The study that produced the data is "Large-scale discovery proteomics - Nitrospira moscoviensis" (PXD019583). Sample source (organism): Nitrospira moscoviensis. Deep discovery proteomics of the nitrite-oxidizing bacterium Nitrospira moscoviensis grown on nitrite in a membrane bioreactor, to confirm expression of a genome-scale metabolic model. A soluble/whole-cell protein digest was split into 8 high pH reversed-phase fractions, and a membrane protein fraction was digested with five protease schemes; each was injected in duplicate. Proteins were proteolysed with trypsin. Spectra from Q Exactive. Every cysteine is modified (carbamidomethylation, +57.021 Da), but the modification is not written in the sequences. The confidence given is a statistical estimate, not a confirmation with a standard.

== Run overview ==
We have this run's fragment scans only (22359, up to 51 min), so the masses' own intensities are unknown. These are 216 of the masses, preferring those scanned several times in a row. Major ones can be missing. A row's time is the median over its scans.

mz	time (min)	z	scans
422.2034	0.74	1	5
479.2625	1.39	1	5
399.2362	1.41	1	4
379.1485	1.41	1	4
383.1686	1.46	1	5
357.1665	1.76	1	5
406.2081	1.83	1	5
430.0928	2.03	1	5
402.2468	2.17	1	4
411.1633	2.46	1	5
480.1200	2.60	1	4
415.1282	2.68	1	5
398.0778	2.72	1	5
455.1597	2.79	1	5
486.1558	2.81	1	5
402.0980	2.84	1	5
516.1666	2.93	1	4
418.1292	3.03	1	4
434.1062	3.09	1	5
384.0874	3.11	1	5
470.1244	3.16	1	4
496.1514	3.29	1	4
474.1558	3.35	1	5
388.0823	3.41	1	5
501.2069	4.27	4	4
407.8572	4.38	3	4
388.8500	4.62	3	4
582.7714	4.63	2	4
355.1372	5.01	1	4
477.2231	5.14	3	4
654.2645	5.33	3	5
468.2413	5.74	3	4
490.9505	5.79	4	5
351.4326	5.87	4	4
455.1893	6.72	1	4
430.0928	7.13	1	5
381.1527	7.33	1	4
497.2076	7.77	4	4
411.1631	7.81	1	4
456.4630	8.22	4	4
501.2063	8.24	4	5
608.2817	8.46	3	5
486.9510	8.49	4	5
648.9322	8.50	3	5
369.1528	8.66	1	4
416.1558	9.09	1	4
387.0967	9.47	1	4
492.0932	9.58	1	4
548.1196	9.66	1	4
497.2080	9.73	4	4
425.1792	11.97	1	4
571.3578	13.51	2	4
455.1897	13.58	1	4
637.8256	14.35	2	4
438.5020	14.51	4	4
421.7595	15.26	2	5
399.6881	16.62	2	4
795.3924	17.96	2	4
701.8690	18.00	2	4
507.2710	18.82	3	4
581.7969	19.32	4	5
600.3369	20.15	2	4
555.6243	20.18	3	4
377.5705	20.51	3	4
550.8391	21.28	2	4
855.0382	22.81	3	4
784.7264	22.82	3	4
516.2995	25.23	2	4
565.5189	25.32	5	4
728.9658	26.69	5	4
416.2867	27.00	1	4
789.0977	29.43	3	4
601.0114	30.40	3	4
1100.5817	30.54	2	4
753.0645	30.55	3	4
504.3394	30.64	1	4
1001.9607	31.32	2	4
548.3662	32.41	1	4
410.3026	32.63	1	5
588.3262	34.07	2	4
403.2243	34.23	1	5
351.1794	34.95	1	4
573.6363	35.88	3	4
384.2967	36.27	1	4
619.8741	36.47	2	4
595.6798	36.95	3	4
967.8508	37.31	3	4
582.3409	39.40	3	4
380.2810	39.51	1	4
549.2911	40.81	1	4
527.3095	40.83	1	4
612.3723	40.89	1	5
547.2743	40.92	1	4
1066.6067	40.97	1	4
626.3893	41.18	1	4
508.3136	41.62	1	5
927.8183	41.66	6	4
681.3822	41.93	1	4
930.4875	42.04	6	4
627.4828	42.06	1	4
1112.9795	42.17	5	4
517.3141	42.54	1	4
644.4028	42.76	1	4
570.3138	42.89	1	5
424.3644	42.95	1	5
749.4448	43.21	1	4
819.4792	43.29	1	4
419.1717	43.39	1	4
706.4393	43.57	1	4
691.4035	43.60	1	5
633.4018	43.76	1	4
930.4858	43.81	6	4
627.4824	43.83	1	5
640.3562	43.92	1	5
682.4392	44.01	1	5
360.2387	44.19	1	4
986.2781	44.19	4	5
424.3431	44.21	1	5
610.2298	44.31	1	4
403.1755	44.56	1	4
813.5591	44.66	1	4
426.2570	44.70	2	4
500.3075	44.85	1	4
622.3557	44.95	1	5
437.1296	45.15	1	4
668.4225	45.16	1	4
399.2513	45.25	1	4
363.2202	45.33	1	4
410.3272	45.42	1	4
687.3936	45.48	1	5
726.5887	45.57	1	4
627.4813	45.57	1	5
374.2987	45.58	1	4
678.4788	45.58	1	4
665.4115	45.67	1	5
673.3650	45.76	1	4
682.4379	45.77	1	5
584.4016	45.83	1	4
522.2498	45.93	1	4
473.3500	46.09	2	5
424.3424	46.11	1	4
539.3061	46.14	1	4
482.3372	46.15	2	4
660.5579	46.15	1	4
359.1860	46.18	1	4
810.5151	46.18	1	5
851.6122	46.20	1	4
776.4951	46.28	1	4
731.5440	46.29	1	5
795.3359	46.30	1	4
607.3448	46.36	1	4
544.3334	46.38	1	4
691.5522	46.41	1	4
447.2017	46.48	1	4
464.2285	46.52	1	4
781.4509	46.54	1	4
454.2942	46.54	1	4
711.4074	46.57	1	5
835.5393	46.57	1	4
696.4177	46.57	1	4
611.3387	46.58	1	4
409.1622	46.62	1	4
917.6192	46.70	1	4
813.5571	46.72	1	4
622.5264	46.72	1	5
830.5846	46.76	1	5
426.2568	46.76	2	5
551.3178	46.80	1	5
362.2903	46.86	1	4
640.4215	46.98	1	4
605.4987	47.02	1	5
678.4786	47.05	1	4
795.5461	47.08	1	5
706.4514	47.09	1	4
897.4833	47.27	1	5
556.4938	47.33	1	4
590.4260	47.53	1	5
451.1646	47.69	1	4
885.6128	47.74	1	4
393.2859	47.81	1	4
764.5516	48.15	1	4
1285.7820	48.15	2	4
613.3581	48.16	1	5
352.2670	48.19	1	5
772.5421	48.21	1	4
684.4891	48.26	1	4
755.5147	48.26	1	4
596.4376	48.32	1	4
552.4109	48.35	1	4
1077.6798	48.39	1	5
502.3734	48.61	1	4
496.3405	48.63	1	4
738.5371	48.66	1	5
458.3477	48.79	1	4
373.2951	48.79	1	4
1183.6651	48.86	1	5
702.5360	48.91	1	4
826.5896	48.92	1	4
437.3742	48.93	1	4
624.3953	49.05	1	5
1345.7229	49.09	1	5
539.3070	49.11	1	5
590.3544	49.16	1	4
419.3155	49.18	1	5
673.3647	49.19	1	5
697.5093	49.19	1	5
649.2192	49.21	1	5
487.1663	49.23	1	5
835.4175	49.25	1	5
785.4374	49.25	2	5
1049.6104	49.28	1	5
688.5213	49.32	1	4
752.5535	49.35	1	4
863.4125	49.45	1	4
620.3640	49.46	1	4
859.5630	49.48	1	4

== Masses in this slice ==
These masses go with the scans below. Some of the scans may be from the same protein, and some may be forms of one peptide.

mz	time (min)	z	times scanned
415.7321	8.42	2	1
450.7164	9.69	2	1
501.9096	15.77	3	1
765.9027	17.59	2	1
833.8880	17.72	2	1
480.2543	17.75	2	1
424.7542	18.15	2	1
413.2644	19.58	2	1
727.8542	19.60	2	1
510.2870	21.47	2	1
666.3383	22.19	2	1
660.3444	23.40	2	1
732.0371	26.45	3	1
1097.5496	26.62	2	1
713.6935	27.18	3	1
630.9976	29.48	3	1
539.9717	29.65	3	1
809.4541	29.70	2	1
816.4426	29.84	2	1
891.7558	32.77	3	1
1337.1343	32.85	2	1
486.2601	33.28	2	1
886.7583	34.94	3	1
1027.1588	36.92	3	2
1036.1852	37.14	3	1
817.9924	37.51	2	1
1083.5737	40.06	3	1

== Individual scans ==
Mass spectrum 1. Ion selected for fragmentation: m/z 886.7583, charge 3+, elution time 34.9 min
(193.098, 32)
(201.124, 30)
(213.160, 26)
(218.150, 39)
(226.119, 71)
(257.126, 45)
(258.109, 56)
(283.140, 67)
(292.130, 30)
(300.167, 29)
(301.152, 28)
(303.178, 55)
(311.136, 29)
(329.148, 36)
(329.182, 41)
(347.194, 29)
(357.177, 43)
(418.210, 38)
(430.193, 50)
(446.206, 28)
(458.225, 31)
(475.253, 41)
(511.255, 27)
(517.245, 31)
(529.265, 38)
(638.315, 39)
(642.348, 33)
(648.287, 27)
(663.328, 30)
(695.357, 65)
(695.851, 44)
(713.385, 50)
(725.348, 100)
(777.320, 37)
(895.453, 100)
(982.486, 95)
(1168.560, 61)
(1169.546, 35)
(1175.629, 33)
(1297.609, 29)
Hits:
#1 TAQEVLAPQGYAMEWSGISYQEAK isolated at M+1 (95%)
Peak assignments:
y6: 725.35
y8: 895.45
y9: 982.49
int. PQ: 226.12
b3-H2O: 283.14
y10: 1168.56
int. QE: 258.11
b7: 713.39
b4: 430.19
int. QEV: 357.18
y3-H2O: 329.18
y4: 475.25
y2: 218.15
y5: 638.32
b5: 529.27
int. AQE: 329.15
b6: 642.35
int. PQGYA: 517.25
y4-NH3: 458.23
int. YQ: 292.13
y2-NH3: 201.12
y11: 1297.61
int. AQE-H2O: 311.14
y3: 347.19
b3: 301.15
int. PQGY: 446.21
int. PQGYAM: 648.29
b5-H2O: 511.26
int. VL: 213.16

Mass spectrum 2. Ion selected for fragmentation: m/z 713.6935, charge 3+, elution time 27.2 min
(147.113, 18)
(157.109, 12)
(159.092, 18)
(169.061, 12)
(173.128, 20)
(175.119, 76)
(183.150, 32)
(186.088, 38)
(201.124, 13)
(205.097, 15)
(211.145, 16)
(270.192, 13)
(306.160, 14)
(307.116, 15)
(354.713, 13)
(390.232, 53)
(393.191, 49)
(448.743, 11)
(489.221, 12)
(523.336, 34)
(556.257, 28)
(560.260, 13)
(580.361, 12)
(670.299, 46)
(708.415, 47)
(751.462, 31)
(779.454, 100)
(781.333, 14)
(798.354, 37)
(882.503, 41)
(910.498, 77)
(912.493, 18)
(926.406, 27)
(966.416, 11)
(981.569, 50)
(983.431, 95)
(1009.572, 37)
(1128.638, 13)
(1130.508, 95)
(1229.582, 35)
Hits:
#1 RIPGVGQAMVFGQQNYSMR (99%)
Peak assignments:
b8: 779.45
y9: 1130.51
y8: 983.43
b9: 910.50
y1: 175.12
b8++: 390.23
a10: 981.57
y3: 393.19
b7: 708.42
y5: 670.30
a9: 882.50
int. GQ: 186.09
y6: 798.35
b10: 1009.57
y10: 1229.58
b5: 523.34
int. IP-CO: 183.15
a8: 751.46
y4: 556.26
y7: 926.41
int. IP: 211.15
int. FG: 205.10
y2: 306.16
y6-NH3: 781.33
b7++: 354.71
b2: 270.19
b6: 580.36
y1-H2O: 157.11
y8-NH3: 966.42

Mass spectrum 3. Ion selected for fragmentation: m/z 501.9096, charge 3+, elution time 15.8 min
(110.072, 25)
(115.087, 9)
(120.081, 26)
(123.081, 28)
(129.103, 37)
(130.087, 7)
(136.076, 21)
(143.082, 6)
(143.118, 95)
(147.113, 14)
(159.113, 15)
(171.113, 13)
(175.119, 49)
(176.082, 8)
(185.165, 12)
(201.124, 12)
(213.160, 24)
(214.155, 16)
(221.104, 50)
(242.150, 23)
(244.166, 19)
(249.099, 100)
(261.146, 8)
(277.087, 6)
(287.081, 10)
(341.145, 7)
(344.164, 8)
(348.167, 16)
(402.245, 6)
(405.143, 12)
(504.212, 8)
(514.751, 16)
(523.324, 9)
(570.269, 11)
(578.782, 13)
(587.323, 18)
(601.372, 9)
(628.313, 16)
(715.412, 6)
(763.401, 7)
Hits:
#1 [Gln->pyro-Glu]-QHVQGAGSYRFDR (90%)
Peak assignments:
b2: 249.10
a2: 221.10
y1: 175.12
immonium F: 120.08
immonium H: 110.07
immonium Y: 136.08
y11++: 628.31
y9++: 514.75
b3: 348.17
y10++: 578.78
y10-NH3++: 570.27

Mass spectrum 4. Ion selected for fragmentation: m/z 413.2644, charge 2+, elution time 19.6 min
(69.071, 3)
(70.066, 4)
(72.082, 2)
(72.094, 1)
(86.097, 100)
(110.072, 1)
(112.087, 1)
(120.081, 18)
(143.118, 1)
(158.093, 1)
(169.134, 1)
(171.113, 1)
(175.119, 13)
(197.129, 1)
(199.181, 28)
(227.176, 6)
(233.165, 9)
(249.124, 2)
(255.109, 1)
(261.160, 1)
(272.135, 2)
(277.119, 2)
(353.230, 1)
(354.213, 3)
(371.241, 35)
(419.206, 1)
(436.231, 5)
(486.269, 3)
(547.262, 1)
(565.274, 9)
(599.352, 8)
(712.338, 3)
Hits:
#1 LILDPVR (98%)
Peak assignments:
immonium L/I: 86.10
y3: 371.24
a2: 199.18
y1: 175.12
y5: 599.35
b2: 227.18
immonium P: 70.07
y3-NH3: 354.21
y4: 486.27
immonium V: 72.08
y1-NH3: 158.09
int. PV-CO: 169.13
immonium R-NH3: 112.09
int. PV: 197.13
y3-H2O: 353.23

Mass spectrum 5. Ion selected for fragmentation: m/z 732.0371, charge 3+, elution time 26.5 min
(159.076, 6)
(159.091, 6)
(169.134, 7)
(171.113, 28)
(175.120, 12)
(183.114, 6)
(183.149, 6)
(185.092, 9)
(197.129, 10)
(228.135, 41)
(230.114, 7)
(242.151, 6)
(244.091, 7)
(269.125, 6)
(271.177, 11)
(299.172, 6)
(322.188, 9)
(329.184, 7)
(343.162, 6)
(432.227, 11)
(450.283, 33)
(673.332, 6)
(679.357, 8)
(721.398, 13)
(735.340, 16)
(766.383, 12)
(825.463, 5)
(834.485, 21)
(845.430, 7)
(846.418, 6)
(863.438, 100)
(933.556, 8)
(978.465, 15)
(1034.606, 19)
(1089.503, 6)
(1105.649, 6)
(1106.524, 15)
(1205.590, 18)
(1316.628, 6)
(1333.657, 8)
Hits:
#1 GIGATGGFSLQVQDPSGGDFRK (99%)
Peak assignments:
y8: 863.44
b3: 228.14
y3: 450.28
b2: 171.11
y11: 1205.59
y10: 1106.52
y9: 978.47
y7: 766.38
a4: 271.18
y8++: 432.23
int. PS: 185.09
y12: 1333.66
y6: 679.36
int. GAT: 230.11
int. SLQ: 329.18
int. QD: 244.09
y8-H2O: 845.43
y10-NH3: 1089.50
y8-NH3: 846.42
int. LQ: 242.15
int. TG: 159.08
y12-NH3: 1316.63
b4: 299.17
int. VQD: 343.16

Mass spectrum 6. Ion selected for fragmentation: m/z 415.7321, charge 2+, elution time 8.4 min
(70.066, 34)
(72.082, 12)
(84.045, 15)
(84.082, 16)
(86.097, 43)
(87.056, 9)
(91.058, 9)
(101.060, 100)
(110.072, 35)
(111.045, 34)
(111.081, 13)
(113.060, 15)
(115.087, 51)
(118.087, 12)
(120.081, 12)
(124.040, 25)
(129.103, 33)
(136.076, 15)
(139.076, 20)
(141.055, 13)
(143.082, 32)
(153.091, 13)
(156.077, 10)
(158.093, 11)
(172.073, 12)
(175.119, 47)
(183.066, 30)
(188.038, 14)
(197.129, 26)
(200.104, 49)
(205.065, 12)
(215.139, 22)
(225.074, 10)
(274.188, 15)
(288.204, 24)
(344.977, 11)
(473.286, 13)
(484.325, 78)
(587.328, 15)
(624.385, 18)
Hits:
#1 AAGM[Oxidation]PLVR (99%)
Peak assignments:
y4: 484.33
a2: 115.09
b3: 200.10
y1: 175.12
immonium L/I: 86.10
immonium P: 70.07
b2: 143.08
y6-CH4SO: 624.39
y2: 274.19
immonium V: 72.08
y1-NH3: 158.09

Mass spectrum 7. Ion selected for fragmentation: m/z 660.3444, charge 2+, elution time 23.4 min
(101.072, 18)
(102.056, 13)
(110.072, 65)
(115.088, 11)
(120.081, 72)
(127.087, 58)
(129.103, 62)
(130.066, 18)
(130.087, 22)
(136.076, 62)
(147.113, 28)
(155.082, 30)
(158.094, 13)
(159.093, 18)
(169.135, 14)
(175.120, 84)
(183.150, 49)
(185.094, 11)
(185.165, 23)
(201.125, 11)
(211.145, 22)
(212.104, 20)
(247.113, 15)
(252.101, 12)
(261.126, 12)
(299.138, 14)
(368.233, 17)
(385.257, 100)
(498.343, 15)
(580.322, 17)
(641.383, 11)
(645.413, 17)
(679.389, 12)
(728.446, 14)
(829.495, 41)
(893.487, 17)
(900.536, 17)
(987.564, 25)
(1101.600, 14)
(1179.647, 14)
Hits:
#1 GPNSATM[Oxidation]FIPLR (99%)
Peak assignments:
y3: 385.26
y1: 175.12
immonium F: 120.08
a2: 127.09
y7-CH4SO: 829.50
b2: 155.08
y9-CH4SO: 987.56
y3-NH3: 368.23
y5: 645.41
y8-CH4SO: 900.54
y7: 893.49
y4: 498.34
y6-CH4SO: 728.45
int. PNS: 299.14
y1-NH3: 158.09
b3-NH3: 252.10

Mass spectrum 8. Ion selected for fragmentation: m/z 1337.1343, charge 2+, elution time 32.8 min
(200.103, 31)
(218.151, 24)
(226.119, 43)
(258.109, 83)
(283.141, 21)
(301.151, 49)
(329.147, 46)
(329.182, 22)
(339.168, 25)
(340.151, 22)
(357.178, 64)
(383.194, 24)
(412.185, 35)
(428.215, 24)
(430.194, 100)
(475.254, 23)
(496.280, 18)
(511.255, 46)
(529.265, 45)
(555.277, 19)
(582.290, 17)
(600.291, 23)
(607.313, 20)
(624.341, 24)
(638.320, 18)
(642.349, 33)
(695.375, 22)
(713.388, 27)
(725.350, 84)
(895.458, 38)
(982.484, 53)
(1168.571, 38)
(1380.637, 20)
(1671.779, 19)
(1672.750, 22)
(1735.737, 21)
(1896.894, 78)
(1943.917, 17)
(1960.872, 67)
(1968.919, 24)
Hits:
#1 TAQEVLAPQGYAM[Oxidation]EWSGISYQEAK (99%)
Peak assignments:
b4: 430.19
y6: 725.35
int. QE: 258.11
y17-CH4SO: 1896.89
y17: 1960.87
int. QEV: 357.18
y9: 982.48
b3: 301.15
int. AQE: 329.15
b5-H2O: 511.26
b5: 529.27
int. PQ: 226.12
y8: 895.46
y10: 1168.57
b4-H2O: 412.19
b6: 642.35
int. AQ: 200.10
b7: 713.39
int. QEV-H2O: 339.17
int. AQEV: 428.22
b6-H2O: 624.34
y2: 218.15
y4: 475.25
y3-H2O: 329.18
b7-H2O: 695.38
b3-H2O: 283.14
y15-CH4SO: 1671.78
y5: 638.32

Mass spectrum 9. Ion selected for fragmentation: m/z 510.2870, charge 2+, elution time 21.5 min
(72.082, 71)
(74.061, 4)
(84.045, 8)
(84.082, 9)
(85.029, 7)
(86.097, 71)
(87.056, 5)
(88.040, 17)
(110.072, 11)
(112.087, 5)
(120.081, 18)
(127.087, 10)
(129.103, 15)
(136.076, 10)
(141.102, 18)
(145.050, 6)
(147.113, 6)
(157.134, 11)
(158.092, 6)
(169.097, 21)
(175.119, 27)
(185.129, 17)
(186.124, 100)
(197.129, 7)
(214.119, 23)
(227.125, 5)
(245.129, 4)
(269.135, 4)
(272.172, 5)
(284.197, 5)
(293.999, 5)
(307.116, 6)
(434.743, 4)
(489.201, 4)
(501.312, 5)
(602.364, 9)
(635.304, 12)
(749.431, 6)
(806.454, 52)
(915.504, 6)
Hits:
#1 NVGFTNVLR (99%)
Peak assignments:
a2: 186.12
immonium V: 72.08
immonium L/I: 86.10
y7: 806.45
y1: 175.12
b2: 214.12
immonium F: 120.08
y5: 602.36
y6: 749.43
y1-NH3: 158.09
immonium R-NH3: 112.09
y4: 501.31
a1: 87.06
immonium T: 74.06

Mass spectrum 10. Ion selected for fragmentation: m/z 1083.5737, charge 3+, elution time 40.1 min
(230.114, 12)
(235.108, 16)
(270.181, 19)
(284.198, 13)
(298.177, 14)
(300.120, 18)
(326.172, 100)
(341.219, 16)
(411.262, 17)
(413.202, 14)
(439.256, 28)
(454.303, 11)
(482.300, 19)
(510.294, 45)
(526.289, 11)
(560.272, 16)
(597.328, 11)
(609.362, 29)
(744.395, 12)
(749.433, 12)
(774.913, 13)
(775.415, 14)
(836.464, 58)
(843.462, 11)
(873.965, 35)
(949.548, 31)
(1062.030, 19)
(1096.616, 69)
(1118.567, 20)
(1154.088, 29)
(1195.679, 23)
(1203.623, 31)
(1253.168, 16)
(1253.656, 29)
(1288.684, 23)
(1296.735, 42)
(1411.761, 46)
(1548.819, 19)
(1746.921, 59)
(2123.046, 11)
Hits:
#1 FSPDLLAVVALSSSDPTHDTVFISNYALLR (99%)
Peak assignments:
int. PDL: 326.17
y9: 1096.62
y15: 1746.92
y7: 836.46
y12: 1411.76
int. PDLLA: 510.29
y11: 1296.74
y15++: 873.97
y22++: 1203.62
y8: 949.55
y21++: 1154.09
int. PDLLAV: 609.36
int. PDLL: 439.26
y24++: 1288.68
y10: 1195.68
y20++: 1118.57
y19++: 1062.03
y13: 1548.82
int. AVV: 270.18
int. SPD: 300.12
b2: 235.11
int. AVVA: 341.22
b5: 560.27
int. SPDL: 413.20
y13++ isotope: 775.42
y13++: 774.91
int. LAV: 284.20
y6: 749.43
b7: 744.40
y19: 2123.05
b8: 843.46

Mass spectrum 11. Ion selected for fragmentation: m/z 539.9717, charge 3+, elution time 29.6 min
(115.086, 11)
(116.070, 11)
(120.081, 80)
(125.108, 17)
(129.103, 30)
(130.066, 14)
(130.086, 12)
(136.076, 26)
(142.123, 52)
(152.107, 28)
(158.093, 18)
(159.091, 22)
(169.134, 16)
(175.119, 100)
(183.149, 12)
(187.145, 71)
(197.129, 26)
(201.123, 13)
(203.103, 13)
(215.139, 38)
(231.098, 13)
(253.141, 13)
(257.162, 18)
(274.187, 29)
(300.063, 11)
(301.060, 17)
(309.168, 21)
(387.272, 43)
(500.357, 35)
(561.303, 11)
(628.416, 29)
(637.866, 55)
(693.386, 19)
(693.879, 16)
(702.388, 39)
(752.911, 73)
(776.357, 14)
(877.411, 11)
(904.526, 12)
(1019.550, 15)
Hits:
#1 LTEVRDFEQLIVR (99%)
Peak assignments:
y1: 175.12
immonium F: 120.08
y12++: 752.91
a2: 187.15
y10++: 637.87
y3: 387.27
y11++: 702.39
b2: 215.14
y4: 500.36
y5: 628.42
y2: 274.19
b2-H2O: 197.13
y11-H2O++: 693.39
y2-NH3: 257.16
y1-NH3: 158.09
y11-NH3++: 693.88
y8: 1019.55
int. TE: 231.10
int. TE-CO: 203.10
y7: 904.53

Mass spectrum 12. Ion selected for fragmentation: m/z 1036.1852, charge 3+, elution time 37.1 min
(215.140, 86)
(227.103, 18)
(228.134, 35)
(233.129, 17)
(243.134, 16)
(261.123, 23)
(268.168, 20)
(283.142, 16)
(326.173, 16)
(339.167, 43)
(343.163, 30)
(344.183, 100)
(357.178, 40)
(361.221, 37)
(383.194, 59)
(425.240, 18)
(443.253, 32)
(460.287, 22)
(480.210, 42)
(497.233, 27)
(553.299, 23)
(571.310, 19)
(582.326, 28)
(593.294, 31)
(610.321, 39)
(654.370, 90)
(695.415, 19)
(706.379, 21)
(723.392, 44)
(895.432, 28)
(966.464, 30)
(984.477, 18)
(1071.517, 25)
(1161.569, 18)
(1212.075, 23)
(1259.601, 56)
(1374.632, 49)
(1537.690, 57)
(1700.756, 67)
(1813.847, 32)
Hits:
#1 TIEVQLPGIDNLLYYDSTSTNDGHVSVR (99%)
Peak assignments:
b3: 344.18
y6: 654.37
b2: 215.14
y15: 1700.76
int. PGID: 383.19
y14: 1537.69
y12: 1259.60
y13: 1374.63
int. EVQ-H2O: 339.17
int. EVQ: 357.18
int. PGIDNL: 610.32
y3: 361.22
int. VQ: 228.13
b4: 443.25
y16: 1813.85
y9-H2O: 966.46
int. IDN: 343.16
int. PGIDN: 497.23
y10: 1071.52
y22++: 1212.08
b5-H2O: 553.30
y4: 460.29
int. LPG: 268.17
b5: 571.31
b4-H2O: 425.24
y9: 984.48
int. IE: 243.13
b3-H2O: 326.17

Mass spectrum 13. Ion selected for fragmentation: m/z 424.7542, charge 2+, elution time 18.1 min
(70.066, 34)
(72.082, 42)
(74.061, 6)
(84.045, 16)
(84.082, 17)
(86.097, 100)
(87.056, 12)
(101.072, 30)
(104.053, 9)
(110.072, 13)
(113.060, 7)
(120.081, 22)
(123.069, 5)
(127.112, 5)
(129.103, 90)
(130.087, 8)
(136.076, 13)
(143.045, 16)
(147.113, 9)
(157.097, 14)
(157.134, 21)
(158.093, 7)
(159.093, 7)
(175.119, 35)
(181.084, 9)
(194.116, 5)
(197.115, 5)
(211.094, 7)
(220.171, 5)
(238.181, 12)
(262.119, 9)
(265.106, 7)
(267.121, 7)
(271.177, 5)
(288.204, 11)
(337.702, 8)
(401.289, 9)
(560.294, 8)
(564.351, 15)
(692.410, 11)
Hits:
#1 GVQYLLR (99%)
Peak assignments:
immonium L/I: 86.10
a2: 129.10
immonium V: 72.08
y1: 175.12
immonium Q: 101.07
immonium Q-NH3: 84.05
y4: 564.35
b2: 157.10
immonium Y: 136.08
y5: 692.41
y2: 288.20
y3: 401.29
y1-NH3: 158.09
y2-NH3: 271.18

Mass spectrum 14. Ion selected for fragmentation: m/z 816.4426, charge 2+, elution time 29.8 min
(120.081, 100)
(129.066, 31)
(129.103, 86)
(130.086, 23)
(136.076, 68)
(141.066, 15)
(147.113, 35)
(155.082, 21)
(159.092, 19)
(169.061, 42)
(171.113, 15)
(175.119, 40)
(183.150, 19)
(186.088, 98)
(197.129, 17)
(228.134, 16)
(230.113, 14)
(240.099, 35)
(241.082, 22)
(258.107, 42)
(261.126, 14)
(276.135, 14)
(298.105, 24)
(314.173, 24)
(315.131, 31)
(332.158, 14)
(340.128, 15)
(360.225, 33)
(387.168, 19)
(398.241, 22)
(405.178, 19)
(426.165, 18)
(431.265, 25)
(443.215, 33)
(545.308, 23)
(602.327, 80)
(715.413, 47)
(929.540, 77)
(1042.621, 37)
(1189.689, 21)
Hits:
#1 GQEQFILTLGNAGGVK (99%)
Peak assignments:
immonium F: 120.08
b2: 186.09
y1-H2O: 129.10
y7: 602.33
y10: 929.54
y8: 715.41
b2-NH3: 169.06
int. QE: 258.11
y11: 1042.62
int. QE-H2O: 240.10
y1: 147.11
y4: 360.23
int. AG: 129.07
b3: 315.13
y5: 431.27
b3-NH3: 298.11
y6: 545.31
y1-NH3: 130.09
y12: 1189.69
int. EQF-H2O: 387.17
int. EQF: 405.18
b4-NH3: 426.17
int. LG: 171.11
int. QF: 276.14
int. QE-CO: 230.11

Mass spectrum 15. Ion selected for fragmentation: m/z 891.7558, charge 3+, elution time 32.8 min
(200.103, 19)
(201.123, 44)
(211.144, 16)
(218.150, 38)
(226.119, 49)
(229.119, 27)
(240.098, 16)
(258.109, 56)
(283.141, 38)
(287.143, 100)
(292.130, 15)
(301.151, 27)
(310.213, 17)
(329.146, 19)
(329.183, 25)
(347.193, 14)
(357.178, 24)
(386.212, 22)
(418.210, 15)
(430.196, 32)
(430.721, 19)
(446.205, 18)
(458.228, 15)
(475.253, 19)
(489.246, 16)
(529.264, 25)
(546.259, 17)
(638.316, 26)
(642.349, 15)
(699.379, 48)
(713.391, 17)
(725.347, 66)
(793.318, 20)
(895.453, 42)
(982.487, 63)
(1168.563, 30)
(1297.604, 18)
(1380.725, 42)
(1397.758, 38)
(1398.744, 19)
The same neutral mass as scan 8, in a different charge state and at about the same time. The peaks in common include that scan's b7, y2, y4, y5, y6, y8, y9 and y10.
Hits:
#1 TAQEVLAPQGYAM[Oxidation]EWSGISYQEAK (99%)
Peak assignments:
y6: 725.35
y9: 982.49
int. QE: 258.11
int. PQ: 226.12
y2-NH3: 201.12
y8: 895.45
y2: 218.15
b3-H2O: 283.14
b4: 430.20
y10: 1168.56
int. EV: 229.12
b3: 301.15
y5: 638.32
b5: 529.26
y3-H2O: 329.18
int. QEV: 357.18
int. AQE: 329.15
y4: 475.25
int. AQ: 200.10
y11: 1297.60
int. PQGY: 446.21
b7: 713.39
int. QE-H2O: 240.10
int. YQ: 292.13
b6: 642.35
y4-NH3: 458.23
y3: 347.19

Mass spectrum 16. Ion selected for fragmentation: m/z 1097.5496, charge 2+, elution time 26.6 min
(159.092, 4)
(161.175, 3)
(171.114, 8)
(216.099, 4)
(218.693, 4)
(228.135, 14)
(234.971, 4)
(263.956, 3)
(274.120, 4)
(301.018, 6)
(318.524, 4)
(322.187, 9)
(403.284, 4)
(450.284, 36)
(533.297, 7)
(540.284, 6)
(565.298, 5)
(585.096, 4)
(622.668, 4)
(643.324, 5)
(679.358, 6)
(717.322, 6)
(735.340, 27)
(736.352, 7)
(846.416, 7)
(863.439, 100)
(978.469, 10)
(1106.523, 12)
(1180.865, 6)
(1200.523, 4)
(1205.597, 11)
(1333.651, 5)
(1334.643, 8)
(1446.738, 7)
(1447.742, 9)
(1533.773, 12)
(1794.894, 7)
The same neutral mass as scan 5, in a different charge state and at about the same time. Shared peaks include that scan's b3, y3, y6, y8, y9, y10, y11 and y12.
Hits:
#1 GIGATGGFSLQVQDPSGGDFRK (99%)
Peak assignments:
y8: 863.44
y3: 450.28
b3: 228.14
y10: 1106.52
y14: 1533.77
y11: 1205.60
y9: 978.47
y13 isotope: 1447.74
y12 isotope: 1334.64
b2: 171.11
y8-NH3: 846.42
y13: 1446.74
y17: 1794.89
y6: 679.36
b8-H2O: 643.32
y12: 1333.65
int. TGG: 216.10

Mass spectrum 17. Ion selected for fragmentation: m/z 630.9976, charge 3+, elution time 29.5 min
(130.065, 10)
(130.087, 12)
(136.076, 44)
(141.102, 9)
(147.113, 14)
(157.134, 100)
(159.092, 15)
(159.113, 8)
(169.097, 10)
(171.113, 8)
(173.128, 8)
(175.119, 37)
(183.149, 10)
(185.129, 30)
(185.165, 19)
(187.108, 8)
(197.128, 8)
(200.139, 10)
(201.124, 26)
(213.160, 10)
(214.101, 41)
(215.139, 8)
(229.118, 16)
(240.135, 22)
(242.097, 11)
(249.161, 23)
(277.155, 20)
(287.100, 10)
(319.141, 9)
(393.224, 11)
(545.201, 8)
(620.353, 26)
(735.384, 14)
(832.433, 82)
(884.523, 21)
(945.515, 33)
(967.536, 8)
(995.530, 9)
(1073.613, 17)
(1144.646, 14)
Hits:
#1 ALEDGNFAKLPDQVFAR (99%)
Peak assignments:
a2: 157.13
y7: 832.43
y1: 175.12
y8: 945.52
b2: 185.13
y5: 620.35
y9: 1073.61
y6: 735.38
y10: 1144.65
y3: 393.22
int. DGN: 287.10
int. AK: 200.14
int. GNF: 319.14

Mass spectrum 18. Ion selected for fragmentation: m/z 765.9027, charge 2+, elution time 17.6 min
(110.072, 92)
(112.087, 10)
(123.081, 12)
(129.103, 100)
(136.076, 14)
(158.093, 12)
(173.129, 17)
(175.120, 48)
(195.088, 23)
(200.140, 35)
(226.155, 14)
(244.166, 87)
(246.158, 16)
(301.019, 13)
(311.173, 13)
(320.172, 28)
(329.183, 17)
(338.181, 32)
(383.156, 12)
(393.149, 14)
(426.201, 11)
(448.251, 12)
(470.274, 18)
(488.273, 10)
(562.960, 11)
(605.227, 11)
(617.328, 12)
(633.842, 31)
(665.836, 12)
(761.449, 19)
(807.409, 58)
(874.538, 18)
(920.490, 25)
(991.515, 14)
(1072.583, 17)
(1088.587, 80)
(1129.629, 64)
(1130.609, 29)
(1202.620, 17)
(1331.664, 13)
Hits:
#1 AKENPAIGGIGSNFR (90%)
Peak assignments:
y11: 1088.59
y8: 807.41
y1: 175.12
b2: 200.14
y9: 920.49
y12: 1202.62
b3: 329.18
y10: 991.52
b3-H2O: 311.17
y13: 1331.66
y1-NH3: 158.09
b4-NH3: 426.20
immonium R-NH3: 112.09

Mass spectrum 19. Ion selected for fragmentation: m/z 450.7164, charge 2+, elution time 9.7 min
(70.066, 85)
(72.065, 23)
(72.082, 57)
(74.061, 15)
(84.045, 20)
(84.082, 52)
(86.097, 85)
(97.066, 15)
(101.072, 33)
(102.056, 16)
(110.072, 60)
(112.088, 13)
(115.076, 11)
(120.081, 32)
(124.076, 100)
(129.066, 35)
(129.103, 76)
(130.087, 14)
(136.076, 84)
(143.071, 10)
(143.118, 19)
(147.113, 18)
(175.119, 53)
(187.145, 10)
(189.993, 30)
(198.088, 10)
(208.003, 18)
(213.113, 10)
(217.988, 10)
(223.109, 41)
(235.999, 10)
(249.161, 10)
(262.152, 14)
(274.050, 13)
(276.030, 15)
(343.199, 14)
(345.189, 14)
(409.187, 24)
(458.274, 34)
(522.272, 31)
Hits:
#1 AGSYLM[Oxidation]SR (99%)
Peak assignments:
immonium L/I: 86.10
immonium Y: 136.08
y1: 175.12
b2: 129.07
y4-CH4SO: 458.27
a2: 101.07
y4: 522.27
y3: 409.19
y2: 262.15
y3-CH4SO: 345.19
immonium R-NH3: 112.09
b3-H2O: 198.09

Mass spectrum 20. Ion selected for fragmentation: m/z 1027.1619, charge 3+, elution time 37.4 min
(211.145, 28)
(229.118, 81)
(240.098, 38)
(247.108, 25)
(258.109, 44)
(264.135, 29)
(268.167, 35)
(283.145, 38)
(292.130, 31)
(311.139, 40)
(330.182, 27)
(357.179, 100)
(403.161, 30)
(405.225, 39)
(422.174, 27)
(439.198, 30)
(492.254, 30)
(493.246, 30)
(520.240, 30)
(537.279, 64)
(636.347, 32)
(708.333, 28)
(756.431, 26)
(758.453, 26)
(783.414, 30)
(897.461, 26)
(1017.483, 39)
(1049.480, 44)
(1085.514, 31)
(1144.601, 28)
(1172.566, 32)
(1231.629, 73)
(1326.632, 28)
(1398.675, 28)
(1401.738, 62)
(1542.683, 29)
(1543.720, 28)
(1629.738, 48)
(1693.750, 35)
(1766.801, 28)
Hits:
#1 VEQYFLSIPAVHSTDAM[Oxidation]SGMNFVFNTR isolated at M+2 (90%)
Peak assignments:
b3: 357.18
b2: 229.12
y4: 537.28
y15-CH4SO: 1629.74
y19++: 1049.48
y19-CH4SO++: 1017.48
int. PAVH: 405.23
int. PAV: 268.17
y15: 1693.75
y5: 636.35
y10: 1172.57
y9: 1085.51
int. QYF: 439.20
int. PAVHS: 492.25
b4: 520.24
y6: 783.41
y16-CH4SO: 1766.80
y12-CH4SO: 1326.63
y7: 897.46

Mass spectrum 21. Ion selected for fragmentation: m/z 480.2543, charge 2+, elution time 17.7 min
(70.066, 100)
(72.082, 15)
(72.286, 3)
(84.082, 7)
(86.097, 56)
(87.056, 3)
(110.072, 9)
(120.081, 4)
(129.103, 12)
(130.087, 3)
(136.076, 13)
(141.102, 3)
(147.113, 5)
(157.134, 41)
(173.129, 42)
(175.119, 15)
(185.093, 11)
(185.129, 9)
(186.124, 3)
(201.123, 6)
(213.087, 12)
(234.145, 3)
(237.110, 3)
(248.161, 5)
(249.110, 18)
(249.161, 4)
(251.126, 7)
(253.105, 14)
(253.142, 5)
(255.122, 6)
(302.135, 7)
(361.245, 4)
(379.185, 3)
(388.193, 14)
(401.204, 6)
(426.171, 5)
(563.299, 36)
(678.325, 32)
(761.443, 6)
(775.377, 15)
Hits:
#1 ALPDGSMIR (98%)
Peak assignments:
immonium P: 70.07
immonium L/I: 86.10
a2: 157.13
y5: 563.30
y6: 678.33
y1: 175.12
y7: 775.38
y7++: 388.19
int. PD: 213.09
int. PD-CO: 185.09
b2: 185.13
y7-H2O++: 379.19

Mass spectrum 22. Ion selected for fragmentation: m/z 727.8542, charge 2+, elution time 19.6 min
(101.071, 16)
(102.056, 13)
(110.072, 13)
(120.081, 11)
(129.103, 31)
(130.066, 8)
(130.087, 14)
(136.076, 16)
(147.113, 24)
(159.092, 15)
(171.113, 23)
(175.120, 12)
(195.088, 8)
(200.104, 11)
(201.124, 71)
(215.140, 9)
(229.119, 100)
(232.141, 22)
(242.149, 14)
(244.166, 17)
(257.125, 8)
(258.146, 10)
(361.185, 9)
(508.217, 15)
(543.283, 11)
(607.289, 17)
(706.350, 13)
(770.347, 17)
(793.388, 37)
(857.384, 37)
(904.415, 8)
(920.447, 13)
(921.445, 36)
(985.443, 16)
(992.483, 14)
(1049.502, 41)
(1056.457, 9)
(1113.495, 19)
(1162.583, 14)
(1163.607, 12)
Hits:
#1 VELGAQSYVM[Oxidation]EGR (99%)
Peak assignments:
b2: 229.12
a2: 201.12
y10-CH4SO: 1049.50
y7-CH4SO: 793.39
y7: 857.38
y8-CH4SO: 921.45
int. LG: 171.11
y2: 232.14
y10: 1113.50
y5: 607.29
y6: 770.35
immonium Y: 136.08
immonium Q: 101.07
y8: 985.44
y4: 508.22
y9-CH4SO: 992.48
y11-CH4SO: 1162.58
int. LGA: 242.15
immonium E: 102.06
y6-CH4SO: 706.35
y1: 175.12
int. AQ: 200.10
y3: 361.19
int. GAQ: 257.13

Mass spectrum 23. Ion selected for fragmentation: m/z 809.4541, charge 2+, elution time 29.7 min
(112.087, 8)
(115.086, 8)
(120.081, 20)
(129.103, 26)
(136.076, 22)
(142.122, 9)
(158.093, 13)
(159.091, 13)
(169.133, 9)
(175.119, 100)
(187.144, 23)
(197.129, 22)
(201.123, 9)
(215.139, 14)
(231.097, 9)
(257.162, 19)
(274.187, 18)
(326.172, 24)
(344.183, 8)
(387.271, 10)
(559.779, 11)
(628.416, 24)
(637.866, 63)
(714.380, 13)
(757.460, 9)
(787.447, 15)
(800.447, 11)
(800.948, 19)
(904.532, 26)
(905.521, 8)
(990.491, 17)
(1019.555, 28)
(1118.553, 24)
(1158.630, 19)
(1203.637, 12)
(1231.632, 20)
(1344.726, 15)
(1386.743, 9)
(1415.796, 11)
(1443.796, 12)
Same neutral mass as scan 11, at another charge and at about the same time. The peaks in common include that scan's b2, y1, y2, y3, y5, y7, y8 and y10++.
Hits:
#1 LTEVRDFEQLIVR (99%)
Peak assignments:
y1: 175.12
y10++: 637.87
y8: 1019.56
y7: 904.53
b3-H2O: 326.17
b9: 1118.55
y5: 628.42
a2: 187.14
b2-H2O: 197.13
immonium F: 120.08
b10: 1231.63
y2-NH3: 257.16
y9-NH3: 1158.63
precursor-NH3++: 800.95
y2: 274.19
b8: 990.49
b11: 1344.73
b2: 215.14
b6: 714.38
y1-NH3: 158.09
b12: 1443.80
a10: 1203.64
precursor-H2O++: 800.45
b9++: 559.78
a12: 1415.80
y3: 387.27
y11-NH3: 1386.74
y6: 757.46
int. TE: 231.10
immonium R-NH3: 112.09
b3: 344.18

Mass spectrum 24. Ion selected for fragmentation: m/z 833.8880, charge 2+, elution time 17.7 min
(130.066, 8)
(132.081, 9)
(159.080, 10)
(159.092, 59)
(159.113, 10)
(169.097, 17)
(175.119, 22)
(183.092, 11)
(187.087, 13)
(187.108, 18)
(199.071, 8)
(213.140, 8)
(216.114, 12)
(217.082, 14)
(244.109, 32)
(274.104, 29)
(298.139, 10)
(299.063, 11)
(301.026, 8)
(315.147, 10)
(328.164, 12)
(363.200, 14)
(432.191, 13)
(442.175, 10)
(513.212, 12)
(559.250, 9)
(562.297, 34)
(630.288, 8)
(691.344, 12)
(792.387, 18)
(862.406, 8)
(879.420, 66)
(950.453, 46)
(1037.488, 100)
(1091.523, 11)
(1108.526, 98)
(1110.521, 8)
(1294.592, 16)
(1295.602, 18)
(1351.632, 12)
Hits:
#1 VSEGWASASTEAQSTR (99%)
Peak assignments:
y10: 1037.49
y11: 1108.53
y8: 879.42
immonium W: 159.09
y9: 950.45
y5: 562.30
int. GW: 244.11
int. SEG: 274.10
y1: 175.12
y12 isotope: 1295.60
b2: 187.11
y7: 792.39
b2-H2O: 169.10
y12: 1294.59
y3: 363.20
int. SE: 217.08
y6: 691.34
y13: 1351.63
int. GW-CO: 216.11
a2: 159.11
b3-H2O: 298.14
int. GWA: 315.15
b5: 559.25
b6: 630.29
int. SE-H2O: 199.07

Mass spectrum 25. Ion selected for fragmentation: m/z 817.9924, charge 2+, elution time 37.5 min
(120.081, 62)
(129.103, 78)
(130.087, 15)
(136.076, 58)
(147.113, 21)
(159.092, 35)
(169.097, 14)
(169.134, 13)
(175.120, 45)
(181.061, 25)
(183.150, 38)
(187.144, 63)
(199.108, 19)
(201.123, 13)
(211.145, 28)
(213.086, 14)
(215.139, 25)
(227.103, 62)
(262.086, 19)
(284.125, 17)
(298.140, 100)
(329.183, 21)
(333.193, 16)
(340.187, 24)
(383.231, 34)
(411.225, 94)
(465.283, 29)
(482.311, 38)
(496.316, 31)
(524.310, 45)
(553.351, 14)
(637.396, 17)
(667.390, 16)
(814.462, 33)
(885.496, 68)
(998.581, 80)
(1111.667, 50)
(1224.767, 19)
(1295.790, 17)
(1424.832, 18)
Hits:
#1 IPEALILAFNAPPIR (90%)
Peak assignments:
int. PEA: 298.14
b4: 411.23
y9: 998.58
y8: 885.50
int. PE: 227.10
immonium F: 120.08
y10: 1111.67
y1: 175.12
b5: 524.31
y4: 482.31
a2: 183.15
a4: 383.23
y7: 814.46
a5: 496.32
y4-NH3: 465.28
b2: 211.15
b3: 340.19
int. PE-CO: 199.11
y13: 1424.83
y12: 1295.79
b6: 637.40
y6: 667.39
y5: 553.35
int. AP: 169.10

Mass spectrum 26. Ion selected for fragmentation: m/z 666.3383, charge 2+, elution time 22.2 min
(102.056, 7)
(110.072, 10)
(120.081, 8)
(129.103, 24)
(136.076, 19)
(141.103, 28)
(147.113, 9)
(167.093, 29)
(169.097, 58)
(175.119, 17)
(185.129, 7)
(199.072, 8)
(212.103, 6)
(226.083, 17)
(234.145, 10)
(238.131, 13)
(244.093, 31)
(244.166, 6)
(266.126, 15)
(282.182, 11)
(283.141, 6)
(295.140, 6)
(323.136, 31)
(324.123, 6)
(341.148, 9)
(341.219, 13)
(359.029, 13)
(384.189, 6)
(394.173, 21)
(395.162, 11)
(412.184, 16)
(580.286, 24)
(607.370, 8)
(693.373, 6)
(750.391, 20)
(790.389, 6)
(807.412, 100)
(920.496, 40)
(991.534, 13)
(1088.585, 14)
Relative to scan 18, the neutral mass is about 199.13 Da lighter. Recurring here: that scan's y1, y8, y9, y10 and y11.
Hits:
#1 ENPAIGGIGSNFR (99%)
Peak assignments:
y8: 807.41
int. PA: 169.10
y9: 920.50
b2: 244.09
b3-H2O: 323.14
int. PA-CO: 141.10
y5: 580.29
b4-H2O: 394.17
y7: 750.39
b2-H2O: 226.08
y1: 175.12
b4: 412.18
y11: 1088.59
y10: 991.53
int. IGGI: 341.22
int. PAI: 282.18
b3: 341.15
immonium F: 120.08
a1: 102.06
int. AI: 185.13
y8-NH3: 790.39
int. NP: 212.10
a4: 384.19
int. NPA: 283.14
y6: 693.37
b3-NH3: 324.12

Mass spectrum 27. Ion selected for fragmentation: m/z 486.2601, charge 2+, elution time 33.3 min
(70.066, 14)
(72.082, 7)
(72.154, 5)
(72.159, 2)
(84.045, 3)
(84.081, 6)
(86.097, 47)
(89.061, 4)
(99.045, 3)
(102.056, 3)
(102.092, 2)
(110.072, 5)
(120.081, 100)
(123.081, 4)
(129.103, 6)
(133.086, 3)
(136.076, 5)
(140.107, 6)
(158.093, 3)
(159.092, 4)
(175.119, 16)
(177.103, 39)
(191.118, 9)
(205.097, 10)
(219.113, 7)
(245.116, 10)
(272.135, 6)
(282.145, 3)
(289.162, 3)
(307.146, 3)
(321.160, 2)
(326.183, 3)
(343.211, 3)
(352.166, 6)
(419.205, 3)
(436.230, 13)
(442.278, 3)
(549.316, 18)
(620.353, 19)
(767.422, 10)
Hits:
#1 GFFALFNR (99%)
Peak assignments:
immonium F: 120.08
immonium L/I: 86.10
a2: 177.10
y5: 620.35
y4: 549.32
y1: 175.12
y3: 436.23
y6: 767.42
b2: 205.10
int. FA-CO: 191.12
int. FA: 219.11
b3: 352.17
y2-NH3: 272.14
y2: 289.16
y1-NH3: 158.09
y3-NH3: 419.21

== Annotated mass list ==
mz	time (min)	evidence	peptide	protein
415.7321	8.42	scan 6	AAGM[Oxidation]PLVR	Multidrug efflux system protein (A0A0K2G6J6)
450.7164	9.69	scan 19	AGSYLM[Oxidation]SR	shc
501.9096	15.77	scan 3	[Gln->pyro-Glu]-QHVQGAGSYRFDR	shc
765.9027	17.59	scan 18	AKENPAIGGIGSNFR	Multidrug efflux system protein (A0A0K2G6J6)
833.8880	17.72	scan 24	VSEGWASASTEAQSTR	Multidrug efflux system protein (A0A0K2G6J6)
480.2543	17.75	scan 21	ALPDGSMIR	Multidrug efflux system protein (A0A0K2G6J6)
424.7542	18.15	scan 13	GVQYLLR	shc
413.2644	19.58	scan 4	LILDPVR	Multidrug efflux system protein (A0A0K2G6J6)
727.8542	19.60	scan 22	VELGAQSYVM[Oxidation]EGR	Multidrug efflux system protein (A0A0K2G6J6)
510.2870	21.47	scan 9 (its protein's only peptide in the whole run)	NVGFTNVLR	plsY (rests on one peptide)
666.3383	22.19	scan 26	ENPAIGGIGSNFR	Multidrug efflux system protein (A0A0K2G6J6)
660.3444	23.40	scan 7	GPNSATM[Oxidation]FIPLR	Multidrug efflux system protein (A0A0K2G6J6)
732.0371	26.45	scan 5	GIGATGGFSLQVQDPSGGDFRK	Multidrug efflux system protein (A0A0K2G6J6)
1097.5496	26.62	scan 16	GIGATGGFSLQVQDPSGGDFRK	Multidrug efflux system protein (A0A0K2G6J6)
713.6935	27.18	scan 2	RIPGVGQAMVFGQQNYSMR	Multidrug efflux system protein (A0A0K2G6J6)
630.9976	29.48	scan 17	ALEDGNFAKLPDQVFAR	Cytoskeleton protein RodZ-like C-terminal domain-containing protein (A0A0K2GGV8)
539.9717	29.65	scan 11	LTEVRDFEQLIVR	Multidrug efflux system protein (A0A0K2G6J6)
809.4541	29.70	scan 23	LTEVRDFEQLIVR	Multidrug efflux system protein (A0A0K2G6J6)
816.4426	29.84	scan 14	GQEQFILTLGNAGGVK	Cytoskeleton protein RodZ-like C-terminal domain-containing protein (A0A0K2GGV8)
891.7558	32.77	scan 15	TAQEVLAPQGYAM[Oxidation]EWSGISYQEAK	Multidrug efflux system protein (A0A0K2G6J6)
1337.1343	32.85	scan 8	TAQEVLAPQGYAM[Oxidation]EWSGISYQEAK	Multidrug efflux system protein (A0A0K2G6J6)
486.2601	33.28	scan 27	GFFALFNR	Multidrug efflux system protein (A0A0K2G6J6)
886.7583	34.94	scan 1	TAQEVLAPQGYAMEWSGISYQEAK isolated at M+1	Multidrug efflux system protein (A0A0K2G6J6)
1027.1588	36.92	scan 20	VEQYFLSIPAVHSTDAM[Oxidation]SGMNFVFNTR isolated at M+2	Multidrug efflux system protein (A0A0K2G6J6)
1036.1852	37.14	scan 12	TIEVQLPGIDNLLYYDSTSTNDGHVSVR	Multidrug efflux system protein (A0A0K2G6J6)
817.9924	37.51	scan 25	IPEALILAFNAPPIR	Multidrug efflux system protein (A0A0K2G6J6)
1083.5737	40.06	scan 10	FSPDLLAVVALSSSDPTHDTVFISNYALLR	Multidrug efflux system protein (A0A0K2G6J6)

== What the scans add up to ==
- Scans 1, 2, 4, 5, 6, 7, 8, 10, 11, 12, 15, 16, 18, 20, 21, 22, 23, 24, 25, 26 and 27: 17 peptides of Multidrug efflux system protein (NITMOv2_0025, A0A0K2G6J6). These scans cover residues 65-92, 133-162, 169-194, 242-263, 270-282, 509-516, 592-630, 655-691, 703-717, 864-887, 973-980 and 1050-1065 of its 1084 residues.
- Scans 3, 13 and 19: 3 peptides of Squalene--hopene cyclase (shc, A0A0K2G895). These scans cover residues 409-416, 650-656 and 713-725 of its 725 residues.
- Scans 14 and 17: 2 peptides of Cytoskeleton protein RodZ-like C-terminal domain-containing protein (NITMOv2_3687, A0A0K2GGV8). These scans cover residues 35-51 and 265-280 of its 305 residues.